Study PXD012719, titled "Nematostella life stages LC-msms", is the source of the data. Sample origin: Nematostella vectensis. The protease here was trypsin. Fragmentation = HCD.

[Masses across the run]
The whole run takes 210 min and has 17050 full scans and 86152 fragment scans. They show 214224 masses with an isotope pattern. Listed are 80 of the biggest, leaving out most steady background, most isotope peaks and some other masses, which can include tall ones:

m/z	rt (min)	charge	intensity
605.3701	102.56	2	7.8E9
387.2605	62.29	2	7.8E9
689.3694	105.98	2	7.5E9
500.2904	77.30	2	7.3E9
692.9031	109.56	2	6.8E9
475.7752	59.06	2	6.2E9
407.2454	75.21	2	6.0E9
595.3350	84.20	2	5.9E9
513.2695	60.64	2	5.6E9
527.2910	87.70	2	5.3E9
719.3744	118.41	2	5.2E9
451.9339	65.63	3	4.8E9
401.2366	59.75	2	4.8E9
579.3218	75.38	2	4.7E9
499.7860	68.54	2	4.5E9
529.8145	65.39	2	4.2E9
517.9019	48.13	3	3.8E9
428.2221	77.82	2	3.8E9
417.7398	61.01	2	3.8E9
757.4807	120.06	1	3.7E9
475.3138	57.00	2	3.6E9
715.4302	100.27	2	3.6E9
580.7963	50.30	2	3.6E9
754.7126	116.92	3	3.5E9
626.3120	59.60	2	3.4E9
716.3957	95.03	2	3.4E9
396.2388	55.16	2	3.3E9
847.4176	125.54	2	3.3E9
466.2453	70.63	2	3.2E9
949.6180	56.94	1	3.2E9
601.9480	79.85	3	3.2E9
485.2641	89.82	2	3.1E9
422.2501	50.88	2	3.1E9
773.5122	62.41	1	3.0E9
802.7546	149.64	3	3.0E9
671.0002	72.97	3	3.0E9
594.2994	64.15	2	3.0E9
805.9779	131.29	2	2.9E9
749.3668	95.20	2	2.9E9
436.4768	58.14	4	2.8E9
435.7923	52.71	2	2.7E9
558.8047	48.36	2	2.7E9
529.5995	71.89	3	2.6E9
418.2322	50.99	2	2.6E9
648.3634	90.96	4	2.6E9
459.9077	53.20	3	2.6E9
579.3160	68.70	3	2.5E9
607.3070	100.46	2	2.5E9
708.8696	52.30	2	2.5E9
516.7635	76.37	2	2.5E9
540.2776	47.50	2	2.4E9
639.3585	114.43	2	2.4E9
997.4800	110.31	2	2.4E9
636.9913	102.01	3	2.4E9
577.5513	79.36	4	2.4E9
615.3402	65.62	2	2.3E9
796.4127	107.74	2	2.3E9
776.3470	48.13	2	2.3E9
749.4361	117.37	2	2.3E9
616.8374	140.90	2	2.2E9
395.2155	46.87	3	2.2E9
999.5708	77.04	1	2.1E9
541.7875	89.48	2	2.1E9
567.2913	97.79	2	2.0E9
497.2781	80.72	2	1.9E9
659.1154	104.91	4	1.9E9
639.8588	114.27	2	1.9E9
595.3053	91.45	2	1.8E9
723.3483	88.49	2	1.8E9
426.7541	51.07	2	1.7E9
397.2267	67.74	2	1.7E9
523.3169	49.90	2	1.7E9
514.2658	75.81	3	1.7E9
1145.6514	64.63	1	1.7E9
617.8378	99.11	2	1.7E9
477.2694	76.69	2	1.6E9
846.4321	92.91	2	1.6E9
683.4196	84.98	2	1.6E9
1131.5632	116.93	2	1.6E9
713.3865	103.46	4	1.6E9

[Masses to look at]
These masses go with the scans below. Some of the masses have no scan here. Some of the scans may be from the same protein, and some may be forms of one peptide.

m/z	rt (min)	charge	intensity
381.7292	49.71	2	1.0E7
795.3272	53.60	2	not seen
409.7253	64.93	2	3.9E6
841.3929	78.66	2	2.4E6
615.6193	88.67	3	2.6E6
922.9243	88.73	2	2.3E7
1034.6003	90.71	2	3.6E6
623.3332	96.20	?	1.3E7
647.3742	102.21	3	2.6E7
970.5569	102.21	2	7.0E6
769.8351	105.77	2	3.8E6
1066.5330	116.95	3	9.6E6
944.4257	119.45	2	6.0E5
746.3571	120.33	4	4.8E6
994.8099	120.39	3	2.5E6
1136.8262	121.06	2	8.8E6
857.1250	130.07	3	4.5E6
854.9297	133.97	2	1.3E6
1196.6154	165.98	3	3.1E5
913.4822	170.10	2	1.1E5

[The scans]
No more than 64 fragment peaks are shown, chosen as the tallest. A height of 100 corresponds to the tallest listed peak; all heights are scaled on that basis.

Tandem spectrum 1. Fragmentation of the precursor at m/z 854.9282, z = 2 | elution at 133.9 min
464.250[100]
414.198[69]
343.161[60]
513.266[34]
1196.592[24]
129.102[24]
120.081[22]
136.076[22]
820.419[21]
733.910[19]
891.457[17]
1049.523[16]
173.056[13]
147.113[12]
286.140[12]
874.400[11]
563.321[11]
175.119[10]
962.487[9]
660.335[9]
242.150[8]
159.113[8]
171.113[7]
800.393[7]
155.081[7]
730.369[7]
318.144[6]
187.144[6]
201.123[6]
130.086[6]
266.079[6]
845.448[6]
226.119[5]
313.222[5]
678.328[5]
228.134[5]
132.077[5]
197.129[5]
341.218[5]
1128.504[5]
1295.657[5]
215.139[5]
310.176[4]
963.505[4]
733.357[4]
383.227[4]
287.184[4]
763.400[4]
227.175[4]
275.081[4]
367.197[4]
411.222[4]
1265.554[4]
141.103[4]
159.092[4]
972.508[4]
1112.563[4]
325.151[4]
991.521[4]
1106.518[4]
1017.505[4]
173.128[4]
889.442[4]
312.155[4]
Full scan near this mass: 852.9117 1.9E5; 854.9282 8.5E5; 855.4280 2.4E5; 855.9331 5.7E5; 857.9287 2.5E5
Peak labels: imm. F 120.081; y1-18 129.102; y1-17 130.086; imm. Y 136.076; y1 147.113; internal PG 155.081; internal LG 171.113; b1 173.056; internal VP 197.129; internal GAV 228.134; internal LGA 242.150; b2 286.140; y2 310.176; internal PGY 318.144; b3-18 325.151; internal LGAV 341.218; b3 343.161; y3 367.197; b4 414.198; y4 464.250; b5 513.266; y5 563.321; b6 660.335; y7 763.400; b8-18 800.393; y8 820.419; b9 889.442; y9 891.457; y10 962.487; b11 1017.505; y11 1049.523; y12 1196.592; y13 1295.657
Candidates:
1. (+43.01)-ELGAVFSAAGAEVPGYK [very likely, 90%]
Source protein: Uncharacterized protein (NEMVEDRAFT_v1g167354, A7S7E1)

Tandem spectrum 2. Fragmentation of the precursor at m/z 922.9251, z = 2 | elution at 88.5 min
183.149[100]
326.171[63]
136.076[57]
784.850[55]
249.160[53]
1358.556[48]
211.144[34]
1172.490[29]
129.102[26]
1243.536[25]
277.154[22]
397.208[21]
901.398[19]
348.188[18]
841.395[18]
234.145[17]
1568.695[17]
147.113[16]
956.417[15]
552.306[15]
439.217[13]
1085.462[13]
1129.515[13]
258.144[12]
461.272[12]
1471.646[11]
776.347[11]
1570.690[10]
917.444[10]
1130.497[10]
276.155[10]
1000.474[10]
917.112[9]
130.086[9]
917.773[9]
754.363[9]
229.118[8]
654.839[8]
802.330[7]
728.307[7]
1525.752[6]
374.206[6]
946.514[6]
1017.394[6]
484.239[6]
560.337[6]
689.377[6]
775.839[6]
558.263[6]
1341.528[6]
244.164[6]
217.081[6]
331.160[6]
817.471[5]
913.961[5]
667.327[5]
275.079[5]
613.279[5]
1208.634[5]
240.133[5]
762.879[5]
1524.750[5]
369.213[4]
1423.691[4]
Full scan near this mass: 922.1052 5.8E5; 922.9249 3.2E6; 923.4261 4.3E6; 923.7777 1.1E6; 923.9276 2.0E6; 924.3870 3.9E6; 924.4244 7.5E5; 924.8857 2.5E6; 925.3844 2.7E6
Peak labels: y1-18 129.102; y1-17 130.086; imm. Y 136.076; y1 147.113; internal LP-28 183.149; internal LP 211.144; internal SE 217.081; internal ID 229.118; a2 249.160; y2-18 258.144; y2 276.155; b2 277.154; internal PID 326.171; b3 374.206; internal PIDA 397.208; y3 439.217; internal PIDAS 484.239; y4 552.306; internal PIDASE 613.279; y5 667.327; y6 754.363; y14-18(2+) 775.839; y14-17(2+) 776.347; y14(2+) 784.850; y7 841.395; y8 956.417; y9 1085.462; y10 1172.490; y11 1243.536; y12-17 1341.528; y12 1358.556; y13 1471.646; y14 1568.695
Candidates:
1. YLPIDASEDSSDLYEK [near certain, 99%]
Source protein: Uncharacterized protein (NEMVEDRAFT_v1g167354, A7S7E1)

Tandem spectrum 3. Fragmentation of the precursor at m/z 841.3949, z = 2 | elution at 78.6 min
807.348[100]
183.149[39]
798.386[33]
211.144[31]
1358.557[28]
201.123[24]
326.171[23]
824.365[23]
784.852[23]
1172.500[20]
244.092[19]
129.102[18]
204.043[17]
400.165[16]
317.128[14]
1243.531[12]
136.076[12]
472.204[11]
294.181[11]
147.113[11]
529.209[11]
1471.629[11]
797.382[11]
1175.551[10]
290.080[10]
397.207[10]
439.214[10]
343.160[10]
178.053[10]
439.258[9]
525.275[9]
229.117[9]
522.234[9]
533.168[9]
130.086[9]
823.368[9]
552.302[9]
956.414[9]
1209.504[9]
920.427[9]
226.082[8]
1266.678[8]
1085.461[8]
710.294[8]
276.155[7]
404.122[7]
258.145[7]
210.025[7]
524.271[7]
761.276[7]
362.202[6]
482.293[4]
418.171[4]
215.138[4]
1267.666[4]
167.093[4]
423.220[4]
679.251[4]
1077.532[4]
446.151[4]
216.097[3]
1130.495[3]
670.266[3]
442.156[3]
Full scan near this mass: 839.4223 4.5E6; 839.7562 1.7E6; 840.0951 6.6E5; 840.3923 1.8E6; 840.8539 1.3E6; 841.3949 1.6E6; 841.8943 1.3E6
Relative to scan 2, this peptide measures about 163.06 Da lighter. Shared peaks include that scan's y4, y8, y9, y10, y11, y12, y13 and y14(2+). Moved by the same mass: that scan's b3 to 211.144 (b2 here).
Peak labels: y1-18 129.102; y1-17 130.086; imm. Y 136.076; y1 147.113; a2 183.149; b2 211.144; y2-18 258.145; y2 276.155; internal PID 326.171; internal PIDA 397.207; y3 439.214; b4 439.258; y4 552.302; y14(2+) 784.852; y7-17 824.365; y8 956.414; y9 1085.461; b11 1130.495; y10 1172.500; y11 1243.531; y12 1358.557; y13 1471.629
Candidates:
1. LPIDASEDSSDLYEK [near certain, 99%]
Source protein: Uncharacterized protein (NEMVEDRAFT_v1g167354, A7S7E1)

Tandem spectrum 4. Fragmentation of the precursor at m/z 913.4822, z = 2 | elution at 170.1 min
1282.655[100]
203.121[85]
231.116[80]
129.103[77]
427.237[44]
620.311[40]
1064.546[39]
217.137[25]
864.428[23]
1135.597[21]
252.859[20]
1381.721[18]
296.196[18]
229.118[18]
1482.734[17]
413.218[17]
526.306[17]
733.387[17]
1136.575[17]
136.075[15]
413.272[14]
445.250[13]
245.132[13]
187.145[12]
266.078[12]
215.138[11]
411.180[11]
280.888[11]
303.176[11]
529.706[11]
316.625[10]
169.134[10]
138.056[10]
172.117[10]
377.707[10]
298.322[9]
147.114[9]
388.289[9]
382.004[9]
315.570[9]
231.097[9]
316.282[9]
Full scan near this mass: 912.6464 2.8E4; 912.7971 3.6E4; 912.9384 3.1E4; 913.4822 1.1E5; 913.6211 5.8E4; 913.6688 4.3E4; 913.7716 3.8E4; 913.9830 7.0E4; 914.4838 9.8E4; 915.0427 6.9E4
Peak labels: y1-18 129.103; y1 147.114; internal LT-28 187.145; a2 203.121; internal LT 215.138; internal LM-28 217.137; b2 231.116; internal LM 245.132; internal VLTV 413.272; b4-18 427.237; b4 445.250; b5-18 526.306; y5 620.311; y6 733.387; y7 864.428; y9 1064.546; y10 1135.597; y11 1282.655; y12 1381.721
Candidates:
1. MVLTVFASLMLC(+57.02)ALEK [near certain, 99%]
Source protein: Uncharacterized protein (NEMVEDRAFT_v1g167354, A7S7E1)

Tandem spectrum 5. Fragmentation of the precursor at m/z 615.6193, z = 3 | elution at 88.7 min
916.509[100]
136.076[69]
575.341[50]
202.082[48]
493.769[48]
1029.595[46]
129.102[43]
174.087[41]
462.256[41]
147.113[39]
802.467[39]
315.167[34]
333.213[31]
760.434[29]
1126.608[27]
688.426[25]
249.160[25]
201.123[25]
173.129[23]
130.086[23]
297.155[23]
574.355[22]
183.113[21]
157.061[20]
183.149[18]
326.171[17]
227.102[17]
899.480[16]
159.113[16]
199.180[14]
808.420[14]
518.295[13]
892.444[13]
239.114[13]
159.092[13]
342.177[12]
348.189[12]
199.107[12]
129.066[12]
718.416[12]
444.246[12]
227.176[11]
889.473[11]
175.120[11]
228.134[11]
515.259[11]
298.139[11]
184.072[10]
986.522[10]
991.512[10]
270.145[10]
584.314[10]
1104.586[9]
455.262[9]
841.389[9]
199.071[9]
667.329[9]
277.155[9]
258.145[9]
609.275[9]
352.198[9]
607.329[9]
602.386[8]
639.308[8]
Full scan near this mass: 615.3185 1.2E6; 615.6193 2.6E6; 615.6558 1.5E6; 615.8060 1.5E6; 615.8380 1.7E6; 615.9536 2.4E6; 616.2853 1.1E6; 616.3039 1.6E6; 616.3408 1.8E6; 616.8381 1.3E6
The same neutral mass as scan 2, at another charge and at about the same time. Shared peaks include that scan's b2, y1, y5 and y7.
Peak labels: y1-18 129.102; y1-17 130.086; imm. Y 136.076; y1 147.113; a2 249.160; y2-18 258.145; b2 277.155; b5-18 584.314; y5 667.329; y7 841.389
Candidates:
1. YLPIDASEDSSDLYEK [very likely, 90%]
Source protein: Uncharacterized protein (NEMVEDRAFT_v1g167354, A7S7E1)

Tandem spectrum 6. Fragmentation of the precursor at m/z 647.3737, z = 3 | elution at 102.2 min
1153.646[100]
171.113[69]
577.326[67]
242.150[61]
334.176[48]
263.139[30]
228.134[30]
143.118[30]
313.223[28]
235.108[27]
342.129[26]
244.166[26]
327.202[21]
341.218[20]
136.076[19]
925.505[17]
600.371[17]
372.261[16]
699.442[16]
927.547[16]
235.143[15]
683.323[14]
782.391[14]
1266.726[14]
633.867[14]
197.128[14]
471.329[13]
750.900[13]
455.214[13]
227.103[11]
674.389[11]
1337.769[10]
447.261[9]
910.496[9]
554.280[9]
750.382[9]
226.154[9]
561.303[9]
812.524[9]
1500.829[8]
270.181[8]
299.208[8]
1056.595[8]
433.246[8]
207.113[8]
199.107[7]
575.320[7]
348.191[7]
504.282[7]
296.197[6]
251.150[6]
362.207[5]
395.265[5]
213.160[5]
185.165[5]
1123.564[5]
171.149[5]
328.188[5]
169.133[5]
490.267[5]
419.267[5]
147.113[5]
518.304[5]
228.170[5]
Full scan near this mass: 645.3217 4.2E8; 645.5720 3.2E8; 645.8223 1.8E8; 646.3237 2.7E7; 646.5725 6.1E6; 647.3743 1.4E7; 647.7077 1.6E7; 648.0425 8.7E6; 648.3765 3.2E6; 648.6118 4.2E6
Peak labels: imm. Y 136.076; a2 143.118; y1 147.113; b2 171.113; internal LV-28 185.165; internal PE-28 199.107; internal YA-28 207.113; internal LV 213.160; y2-18 226.154; internal PE 227.103; internal GAV 228.134; internal VK 228.170; internal YA 235.108; internal VY-28 235.143; b3 242.150; y2 244.166; internal VY 263.139; internal AVV 270.181; a4 313.223; internal GAVV 327.202; internal DLV 328.188; internal VYA 334.176; b4 341.218; internal PED 342.129; internal YAL 348.191; internal VVY 362.207; y3 372.261; internal AVVY 433.246; internal VYAL 447.261; internal LPED 455.214; y4 471.329; internal PEDLV 554.280; y10(2+) 577.326; y5 600.371; y11(2+) 633.867; b7 674.389; internal PEDLVE 683.323; y6 699.442; y7 812.524; y8 927.547; y9 1056.595; y10 1153.646; y11 1266.726; y12 1337.769; y13 1500.829
Candidates:
1. IGAVVYALPEDLVEVKPK [near certain, 99%]
Source protein: Uncharacterized protein (NEMVEDRAFT_v1g167354, A7S7E1)

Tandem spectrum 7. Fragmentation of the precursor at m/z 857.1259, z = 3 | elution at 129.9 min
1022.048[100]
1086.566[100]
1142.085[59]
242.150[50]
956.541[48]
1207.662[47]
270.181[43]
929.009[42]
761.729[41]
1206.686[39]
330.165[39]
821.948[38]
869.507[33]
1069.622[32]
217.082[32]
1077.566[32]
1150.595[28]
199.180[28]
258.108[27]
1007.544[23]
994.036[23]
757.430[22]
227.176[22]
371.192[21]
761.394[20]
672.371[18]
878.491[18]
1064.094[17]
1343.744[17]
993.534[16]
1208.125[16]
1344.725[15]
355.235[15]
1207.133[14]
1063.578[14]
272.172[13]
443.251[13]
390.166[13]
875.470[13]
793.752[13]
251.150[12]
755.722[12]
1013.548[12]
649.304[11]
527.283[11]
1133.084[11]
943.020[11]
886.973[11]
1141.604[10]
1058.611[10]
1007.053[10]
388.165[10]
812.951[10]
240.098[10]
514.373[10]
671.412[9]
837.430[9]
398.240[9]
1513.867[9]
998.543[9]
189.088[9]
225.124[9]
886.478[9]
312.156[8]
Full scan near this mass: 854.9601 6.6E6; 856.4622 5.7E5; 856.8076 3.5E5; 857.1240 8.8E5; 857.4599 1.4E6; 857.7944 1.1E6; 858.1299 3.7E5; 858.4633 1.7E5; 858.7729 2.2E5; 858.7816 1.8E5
Peak labels: internal LL-28 199.180; internal LL 227.176; internal QE-18 240.098; internal LQ 242.150; internal LH 251.150; internal QE 258.108; b2 270.181; internal LQE 371.192; b3 398.240; y4 514.373; b4 527.283; y11(2+) 672.371; y13(2+) 757.430; y14-18(2+) 812.951; y14(2+) 821.948; y7 869.507; y15(2+) 878.491; y16(2+) 929.009; y8 956.541; y17(2+) 993.534; y17(2+) M+1 994.036; y18(2+) 1022.048; y9 1069.622; y19-18(2+) 1077.566; y19(2+) 1086.566; b20-17(2+) 1133.084; y20-17(2+) 1142.085; y20(2+) 1150.595; y10 1206.686; y21(2+) 1207.133; y11 1343.744
Candidates:
1. (+43.01)-LLQEGETIEGLHHLSPEELLLR [likely, 65%]
Source protein: Uncharacterized protein (NEMVEDRAFT_v1g167354, A7S7E1), if the peptide is right

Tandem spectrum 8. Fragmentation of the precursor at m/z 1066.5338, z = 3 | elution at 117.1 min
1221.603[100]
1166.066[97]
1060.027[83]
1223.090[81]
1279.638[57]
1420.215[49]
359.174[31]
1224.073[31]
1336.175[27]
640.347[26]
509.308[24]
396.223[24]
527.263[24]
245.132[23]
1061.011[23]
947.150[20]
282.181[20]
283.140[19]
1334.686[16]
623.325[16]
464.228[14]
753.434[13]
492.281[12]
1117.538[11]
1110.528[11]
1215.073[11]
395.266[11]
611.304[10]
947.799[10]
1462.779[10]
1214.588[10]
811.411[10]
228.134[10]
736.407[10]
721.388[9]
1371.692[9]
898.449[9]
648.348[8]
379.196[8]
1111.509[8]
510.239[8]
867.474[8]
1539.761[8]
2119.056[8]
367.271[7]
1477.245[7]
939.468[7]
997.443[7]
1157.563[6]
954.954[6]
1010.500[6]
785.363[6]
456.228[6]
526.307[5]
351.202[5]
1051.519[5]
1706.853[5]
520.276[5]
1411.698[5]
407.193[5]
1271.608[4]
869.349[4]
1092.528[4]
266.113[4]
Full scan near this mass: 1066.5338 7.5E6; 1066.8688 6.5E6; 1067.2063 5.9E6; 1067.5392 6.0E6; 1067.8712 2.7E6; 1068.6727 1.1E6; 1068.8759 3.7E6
Peak labels: internal IN 228.134; b2 245.132; internal PAL 282.181; internal NPA 283.140; b3 359.174; internal PALI 395.266; internal INPA 396.223; b4 456.228; y4 464.228; internal PALIN 509.308; b5-17 510.239; b5 527.263; y11(2+) 611.304; b6-17 623.325; b6 640.347; y6 648.348; b7-17 736.407; b7 753.434; y7 811.411; b8 867.474; y8 939.468; y26(3+) 947.150; y17(2+) 954.954; y9 1010.500; y19-17(2+) 1051.519; y19(2+) 1060.027; y20(2+) 1117.538; y21-17(2+) 1157.563; y21(2+) 1166.066; y11 1221.603; y22(2+) 1223.090; y23(2+) 1279.638; y12 1334.686; y24(2+) 1336.175; y25(2+) 1371.692; y26-17(2+) 1411.698; y26(2+) 1420.215; y13 1462.779; y27(2+) 1477.245; y15 1706.853; y19 2119.056
Candidates:
1. MINPALINPDPLSDEDKLPNAQYAISMAR [near certain, 99%]
Source protein: Uncharacterized protein (NEMVEDRAFT_v1g167354, A7S7E1)

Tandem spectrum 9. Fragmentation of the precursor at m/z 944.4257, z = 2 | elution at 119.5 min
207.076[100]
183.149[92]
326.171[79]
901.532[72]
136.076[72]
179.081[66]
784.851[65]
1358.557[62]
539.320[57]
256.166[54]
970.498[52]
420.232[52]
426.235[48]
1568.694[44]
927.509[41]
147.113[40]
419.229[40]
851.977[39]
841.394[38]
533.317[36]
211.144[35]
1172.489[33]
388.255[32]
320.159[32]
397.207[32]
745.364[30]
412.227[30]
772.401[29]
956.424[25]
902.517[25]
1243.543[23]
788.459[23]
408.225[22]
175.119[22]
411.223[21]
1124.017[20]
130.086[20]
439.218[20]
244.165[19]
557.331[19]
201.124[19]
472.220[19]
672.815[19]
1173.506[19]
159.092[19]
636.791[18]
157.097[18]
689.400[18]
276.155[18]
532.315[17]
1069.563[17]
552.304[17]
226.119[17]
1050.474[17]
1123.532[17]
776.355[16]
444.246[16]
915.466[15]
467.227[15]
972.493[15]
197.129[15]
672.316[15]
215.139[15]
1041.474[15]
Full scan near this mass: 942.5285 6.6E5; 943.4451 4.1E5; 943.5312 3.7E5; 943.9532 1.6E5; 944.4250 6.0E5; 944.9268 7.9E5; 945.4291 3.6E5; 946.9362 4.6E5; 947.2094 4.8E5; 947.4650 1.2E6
Against scan 5, the neutral mass is about 43.00 Da heavier. Recurring here: that scan's y1 and y7. Shifted by that mass: that scan's b2 to 320.159.
Peak labels: y1-17 130.086; imm. Y 136.076; y1 147.113; a1 179.081; b1 207.076; y2 276.155; b2 320.159; internal PID 326.171; internal PIDA 397.207; y3 439.218; y4 552.304; y14(2+) 784.851; y7 841.394; y8 956.424; y10 1172.489; y11 1243.543; y12 1358.557; y14 1568.694
Candidates:
1. (+43.01)-YLPIDASEDSSDLYEK [very likely, 90%]
Source protein: Uncharacterized protein (NEMVEDRAFT_v1g167354, A7S7E1)

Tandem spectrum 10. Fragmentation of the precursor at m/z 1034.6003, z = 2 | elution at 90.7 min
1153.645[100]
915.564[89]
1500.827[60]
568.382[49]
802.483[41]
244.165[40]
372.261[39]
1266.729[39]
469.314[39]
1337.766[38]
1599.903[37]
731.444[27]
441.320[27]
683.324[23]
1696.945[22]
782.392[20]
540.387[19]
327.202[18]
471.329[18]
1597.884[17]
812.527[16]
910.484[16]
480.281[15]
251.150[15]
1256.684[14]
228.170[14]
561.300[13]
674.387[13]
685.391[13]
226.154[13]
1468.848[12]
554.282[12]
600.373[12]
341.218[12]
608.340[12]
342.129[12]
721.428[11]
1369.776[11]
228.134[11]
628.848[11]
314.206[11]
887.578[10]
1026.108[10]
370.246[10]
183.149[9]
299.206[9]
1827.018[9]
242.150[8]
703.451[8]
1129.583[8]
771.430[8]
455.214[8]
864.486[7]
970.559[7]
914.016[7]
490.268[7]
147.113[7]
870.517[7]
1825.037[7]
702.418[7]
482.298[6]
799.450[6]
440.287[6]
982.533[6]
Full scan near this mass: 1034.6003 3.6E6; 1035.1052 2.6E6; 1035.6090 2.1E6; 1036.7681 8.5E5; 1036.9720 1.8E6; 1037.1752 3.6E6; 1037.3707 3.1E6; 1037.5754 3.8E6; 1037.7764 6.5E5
Compared with scan 6, this peptide measures about 128.09 Da heavier. Recurring here: scan 6's y3, y4, y5, y7, y10, y11, y12 and y13. Moved by the same mass: scan 6's b2 to 299.206 (b3 here), b3 to 370.246 (b4 here), b4 to 469.314 (b5 here), b7 to 802.483 (b8 here).
Peak labels: y1 147.113; y2-18 226.154; internal GAV 228.134; internal VK 228.170; internal IGA 242.150; y2 244.165; b3 299.206; internal GAVV 327.202; internal IGAV 341.218; internal PED 342.129; b4 370.246; y3 372.261; a5 441.320; internal LPED 455.214; b5 469.314; y4 471.329; a6 540.387; internal PEDLV 554.282; b6 568.382; y5 600.373; b12(2+) 628.848; internal PEDLVE 683.324; b13(2+) 685.391; a7 703.451; b7 731.444; b15(2+) 799.450; b8 802.483; y7 812.527; y17(2+) 914.016; b9 915.564; y18(2+) 970.559; y10 1153.645; b12 1256.684; y11 1266.729; y12 1337.766; b13 1369.776; b14 1468.848; y13 1500.827; b15 1597.884; y14 1599.903; b16 1696.945; b17 1825.037; y17 1827.018
Candidates:
1. KIGAVVYALPEDLVEVKPK [very likely, 90%]
Source protein: Uncharacterized protein (NEMVEDRAFT_v1g167354, A7S7E1)

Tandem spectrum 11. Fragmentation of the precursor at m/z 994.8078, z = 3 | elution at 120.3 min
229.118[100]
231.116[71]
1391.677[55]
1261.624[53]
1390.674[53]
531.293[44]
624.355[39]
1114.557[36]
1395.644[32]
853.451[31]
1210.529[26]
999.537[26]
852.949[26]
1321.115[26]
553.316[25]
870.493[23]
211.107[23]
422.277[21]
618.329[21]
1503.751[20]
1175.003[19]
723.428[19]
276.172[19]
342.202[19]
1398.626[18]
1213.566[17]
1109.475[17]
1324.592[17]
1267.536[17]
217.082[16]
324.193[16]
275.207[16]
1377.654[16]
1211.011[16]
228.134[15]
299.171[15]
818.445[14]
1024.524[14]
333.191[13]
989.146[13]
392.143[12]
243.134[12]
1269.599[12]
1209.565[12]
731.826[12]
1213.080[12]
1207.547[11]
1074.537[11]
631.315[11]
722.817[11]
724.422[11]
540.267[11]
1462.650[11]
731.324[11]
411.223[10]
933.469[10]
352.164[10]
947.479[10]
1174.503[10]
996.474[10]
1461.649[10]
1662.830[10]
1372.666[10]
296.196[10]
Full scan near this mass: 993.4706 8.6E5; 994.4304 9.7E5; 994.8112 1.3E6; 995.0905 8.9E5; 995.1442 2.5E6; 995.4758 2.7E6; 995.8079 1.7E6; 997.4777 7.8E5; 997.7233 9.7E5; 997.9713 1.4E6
Peak labels: b2-18 211.107; internal SE 217.082; b2 229.118; internal IE 243.134; y2 275.207; internal FK 276.172; b3-18 324.193; b3 342.202; internal EFD 392.143; b4-18 411.223; y3 422.277; b5-18 540.267; y4 553.316; y5 624.355; y10(2+) 631.315; y6 723.428; b13-18(2+) 731.324; b13-17(2+) 731.826; y7 870.493; parent-17(3+) 989.146; y8 999.537; y9 1114.557; b10 1207.547; y20(2+) 1213.080; y10 1261.624; y22(2+) 1321.115; y11-18 1372.666; y23(2+) 1377.654; y11 1390.674; y11 M+1 1391.677; b13-18 1461.649; b13-17 1462.650; y12 1503.751
Candidates:
1. EVISEYDKDQNGTIEFDEFVAMFKK [near certain, 99%]
Source protein: Uncharacterized protein (NEMVEDRAFT_v1g167354, A7S7E1)

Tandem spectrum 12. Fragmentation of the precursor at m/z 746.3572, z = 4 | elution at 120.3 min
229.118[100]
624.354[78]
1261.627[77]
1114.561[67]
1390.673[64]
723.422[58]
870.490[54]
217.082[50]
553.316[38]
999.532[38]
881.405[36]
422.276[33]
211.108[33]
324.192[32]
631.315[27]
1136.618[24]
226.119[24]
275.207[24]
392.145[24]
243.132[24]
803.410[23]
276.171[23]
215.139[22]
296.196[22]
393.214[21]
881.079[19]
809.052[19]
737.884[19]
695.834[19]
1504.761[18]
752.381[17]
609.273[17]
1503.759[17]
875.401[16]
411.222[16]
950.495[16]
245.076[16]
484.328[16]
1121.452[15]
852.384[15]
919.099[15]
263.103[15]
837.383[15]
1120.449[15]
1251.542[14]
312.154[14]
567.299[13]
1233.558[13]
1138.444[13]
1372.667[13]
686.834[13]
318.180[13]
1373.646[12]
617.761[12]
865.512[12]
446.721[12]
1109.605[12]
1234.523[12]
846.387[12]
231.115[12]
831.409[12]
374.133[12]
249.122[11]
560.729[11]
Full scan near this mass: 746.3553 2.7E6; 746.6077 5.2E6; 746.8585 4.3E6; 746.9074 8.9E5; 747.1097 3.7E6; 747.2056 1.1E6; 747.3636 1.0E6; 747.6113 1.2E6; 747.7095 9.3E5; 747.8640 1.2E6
The same neutral mass as scan 11, at another charge and at about the same time. The peaks in common include that scan's y6, y7, y8, y9, y10, y10(2+), y11 and y12.
Peak labels: b2-18 211.108; internal TI 215.139; internal SE 217.082; b2 229.118; internal IE 243.132; internal DE 245.076; internal FD 263.103; y2 275.207; internal FK 276.171; internal FVA 318.180; b3-18 324.192; internal EFD-18 374.133; internal EFD 392.145; b4-18 411.222; y3 422.276; y4 553.316; y5 624.354; y10(2+) 631.315; y11-18(2+) 686.834; y11(2+) 695.834; y6 723.422; y12(2+) 752.381; y20(3+) 809.052; y14(2+) 831.409; b15-18(2+) 852.384; y7 870.490; y22(3+) 881.079; y8 999.532; y9 1114.561; y10 1261.627; y11-18 1372.667; y11-17 1373.646; y11 1390.673; y12 1503.759; y12 M+1 1504.761
Candidates:
1. EVISEYDKDQNGTIEFDEFVAMFKK [near certain, 99%]
Source protein: Uncharacterized protein (NEMVEDRAFT_v1g167354, A7S7E1)

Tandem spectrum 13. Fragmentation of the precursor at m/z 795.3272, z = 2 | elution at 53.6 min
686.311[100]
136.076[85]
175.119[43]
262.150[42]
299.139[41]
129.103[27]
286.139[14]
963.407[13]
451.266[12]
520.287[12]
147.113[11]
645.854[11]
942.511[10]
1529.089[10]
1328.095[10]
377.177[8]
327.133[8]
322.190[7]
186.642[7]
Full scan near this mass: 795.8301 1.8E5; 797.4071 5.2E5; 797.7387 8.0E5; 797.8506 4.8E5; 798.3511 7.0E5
Peak labels: imm. Y 136.076; y1 175.119; y2 262.150; a2 299.139; b2 327.133; y3 377.177; y6 686.311; y8 963.407
Candidates:
1. YYDGQNYPPDDSR [near certain, 99%]
Source protein: Uncharacterized protein (NEMVEDRAFT_v1g167354, A7S7E1)

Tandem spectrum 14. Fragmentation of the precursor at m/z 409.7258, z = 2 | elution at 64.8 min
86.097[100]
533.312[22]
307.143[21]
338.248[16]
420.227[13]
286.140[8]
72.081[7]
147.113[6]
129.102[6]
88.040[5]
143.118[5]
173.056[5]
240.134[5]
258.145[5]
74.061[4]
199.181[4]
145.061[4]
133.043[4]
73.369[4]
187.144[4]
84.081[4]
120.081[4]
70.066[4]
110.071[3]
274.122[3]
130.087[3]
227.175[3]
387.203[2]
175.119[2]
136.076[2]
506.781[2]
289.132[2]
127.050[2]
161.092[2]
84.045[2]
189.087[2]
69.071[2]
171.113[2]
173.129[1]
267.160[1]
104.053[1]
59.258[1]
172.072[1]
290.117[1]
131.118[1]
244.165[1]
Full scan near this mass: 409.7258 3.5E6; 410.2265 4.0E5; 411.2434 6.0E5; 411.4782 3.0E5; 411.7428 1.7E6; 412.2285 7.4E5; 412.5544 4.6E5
Peak labels: imm. K-17 84.081; imm. L/I 86.097; a1 88.040; y1-18 129.102; y1-17 130.087; imm. C(cam) 133.043; internal GI-28 143.118; a2 145.061; y1 147.113; internal GI 171.113; b2 173.056; internal IL-28 199.181; internal IL 227.175; a3 258.145; y4(2+) 267.160; internal LC(+57.02) 274.122; b3 286.140; y2-18 289.132; y2-17 290.117; y2 307.143; internal LLC(+57.02) 387.203; y3 420.227; y4 533.312
Candidates:
1. DGILLC(+57.02)K [very likely, 85%]
2. GDLILC(+57.02)K [long shot, 10%]
Source protein: Uncharacterized protein (NEMVEDRAFT_v1g167354, A7S7E1)

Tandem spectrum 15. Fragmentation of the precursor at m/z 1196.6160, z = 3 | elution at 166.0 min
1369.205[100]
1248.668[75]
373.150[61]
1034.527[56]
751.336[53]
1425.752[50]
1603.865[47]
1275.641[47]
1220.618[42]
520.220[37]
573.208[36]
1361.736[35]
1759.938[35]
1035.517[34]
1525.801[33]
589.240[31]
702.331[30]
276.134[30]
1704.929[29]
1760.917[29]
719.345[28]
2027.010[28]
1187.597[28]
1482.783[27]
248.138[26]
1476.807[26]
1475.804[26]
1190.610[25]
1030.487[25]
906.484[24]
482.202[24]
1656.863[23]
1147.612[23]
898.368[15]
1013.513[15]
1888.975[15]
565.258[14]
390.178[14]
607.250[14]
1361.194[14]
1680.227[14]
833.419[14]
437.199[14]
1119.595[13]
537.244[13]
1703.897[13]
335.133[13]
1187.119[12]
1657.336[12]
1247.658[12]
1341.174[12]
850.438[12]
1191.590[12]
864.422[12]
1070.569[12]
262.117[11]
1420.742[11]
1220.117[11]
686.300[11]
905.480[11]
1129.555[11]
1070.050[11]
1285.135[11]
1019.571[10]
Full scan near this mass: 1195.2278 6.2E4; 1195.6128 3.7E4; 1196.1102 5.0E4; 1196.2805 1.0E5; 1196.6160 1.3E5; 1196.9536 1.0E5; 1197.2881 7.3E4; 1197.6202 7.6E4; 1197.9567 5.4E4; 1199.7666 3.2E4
Peak labels: a2 248.138; internal FN 262.117; b2 276.134; b3-17 373.150; b3 390.178; y3 437.199; b4-17 520.220; b4 537.244; y4 565.258; b5-17 607.250; b6-18 719.345; y5 751.336; b7-17 833.419; b7 850.438; y6 864.422; y17(2+) 1013.513; y8 1034.527; y18(2+) 1070.050; y9 1147.612; parent-17(3+) 1190.610; y20(2+) 1191.590; y21(2+) 1220.117; b22(2+) 1220.618; y10 1248.668; y22-17(2+) 1275.641; y11 1361.736; y24(2+) 1369.205; y25(2+) 1425.752; y12 1475.804; y12 M+1 1476.807; y27(2+) 1525.801; y13 1603.865; y15 1759.938; y16 1888.975
Candidates:
1. QFNFSLIGIQGQDIHEGVQNLTLGLIWQMMR as its M+1 isotope [near certain, 99%]
Source protein: Uncharacterized protein (NEMVEDRAFT_v1g167354, A7S7E1)

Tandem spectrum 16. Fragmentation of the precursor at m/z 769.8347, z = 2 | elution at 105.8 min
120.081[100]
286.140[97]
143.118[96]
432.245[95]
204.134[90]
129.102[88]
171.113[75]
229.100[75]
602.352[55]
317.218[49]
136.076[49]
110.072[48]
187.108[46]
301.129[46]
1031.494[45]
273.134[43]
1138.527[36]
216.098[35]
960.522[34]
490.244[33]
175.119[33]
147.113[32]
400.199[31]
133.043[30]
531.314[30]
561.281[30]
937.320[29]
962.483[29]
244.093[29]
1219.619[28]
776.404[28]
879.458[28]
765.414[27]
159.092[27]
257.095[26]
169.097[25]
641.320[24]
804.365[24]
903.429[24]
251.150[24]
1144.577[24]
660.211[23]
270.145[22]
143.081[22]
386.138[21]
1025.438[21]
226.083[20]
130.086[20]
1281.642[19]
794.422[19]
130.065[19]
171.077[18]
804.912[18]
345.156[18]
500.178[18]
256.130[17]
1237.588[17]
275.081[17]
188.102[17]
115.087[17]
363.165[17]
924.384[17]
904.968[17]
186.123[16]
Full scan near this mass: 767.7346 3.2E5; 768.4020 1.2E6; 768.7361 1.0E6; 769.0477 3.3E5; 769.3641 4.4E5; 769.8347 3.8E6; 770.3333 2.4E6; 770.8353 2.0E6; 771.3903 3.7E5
Peak labels: y1-18 129.102; y1-17 130.086; imm. C(cam) 133.043; imm. Y 136.076; y1 147.113; y2-18 186.123; y2-17 187.108; y2 204.134; a2 229.100; b2 257.095; internal AVD 286.140; y3 317.218; b3 386.138; y4 432.245; b4 500.178; y5 531.314; y6 602.352; b5 660.211; y7 765.414; y8 879.458; b7 937.320
Candidates:
1. C(+39.99)IENC(+57.02)NYAVDLGK [likely, 75%]
Source protein: Uncharacterized protein (NEMVEDRAFT_v1g167354, A7S7E1), if the peptide is right

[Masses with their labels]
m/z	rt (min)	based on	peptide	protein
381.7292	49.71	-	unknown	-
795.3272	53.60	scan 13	YYDGQNYPPDDSR	Uncharacterized protein (A7S7E1)
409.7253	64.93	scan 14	DGILLC(+57.02)K	Uncharacterized protein (A7S7E1)
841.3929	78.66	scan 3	LPIDASEDSSDLYEK	Uncharacterized protein (A7S7E1)
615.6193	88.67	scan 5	YLPIDASEDSSDLYEK	Uncharacterized protein (A7S7E1)
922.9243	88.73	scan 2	YLPIDASEDSSDLYEK	Uncharacterized protein (A7S7E1)
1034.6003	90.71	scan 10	KIGAVVYALPEDLVEVKPK	Uncharacterized protein (A7S7E1)
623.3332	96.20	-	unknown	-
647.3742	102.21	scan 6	IGAVVYALPEDLVEVKPK	Uncharacterized protein (A7S7E1)
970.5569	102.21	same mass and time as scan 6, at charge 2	IGAVVYALPEDLVEVKPK	Uncharacterized protein (A7S7E1)
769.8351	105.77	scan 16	C(+39.99)IENC(+57.02)NYAVDLGK (uncertain)	Uncharacterized protein (A7S7E1), if the peptide is right
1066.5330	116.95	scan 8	MINPALINPDPLSDEDKLPNAQYAISMAR	Uncharacterized protein (A7S7E1)
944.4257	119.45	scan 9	(+43.01)-YLPIDASEDSSDLYEK	Uncharacterized protein (A7S7E1)
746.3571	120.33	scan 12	EVISEYDKDQNGTIEFDEFVAMFKK	Uncharacterized protein (A7S7E1)
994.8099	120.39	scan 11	EVISEYDKDQNGTIEFDEFVAMFKK	Uncharacterized protein (A7S7E1)
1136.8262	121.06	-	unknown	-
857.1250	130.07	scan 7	(+43.01)-LLQEGETIEGLHHLSPEELLLR (uncertain)	Uncharacterized protein (A7S7E1), if the peptide is right
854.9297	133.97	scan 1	(+43.01)-ELGAVFSAAGAEVPGYK	Uncharacterized protein (A7S7E1)
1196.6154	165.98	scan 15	QFNFSLIGIQGQDIHEGVQNLTLGLIWQMMR as its M+1 isotope	Uncharacterized protein (A7S7E1)
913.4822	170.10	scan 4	MVLTVFASLMLC(+57.02)ALEK	Uncharacterized protein (A7S7E1)

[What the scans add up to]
- Scans 1, 2, 3, 4, 5, 6, 8, 9, 10, 11, 12, 13, 14 and 15: 11 peptides of Uncharacterized protein (NEMVEDRAFT_v1g167354, A7S7E1). These scans cover residues 38-54, 57-81, 144-159, 162-168, 284-296, 487-517 and 584-647 of its 656 residues. Scans 7 and 16 may belong here too.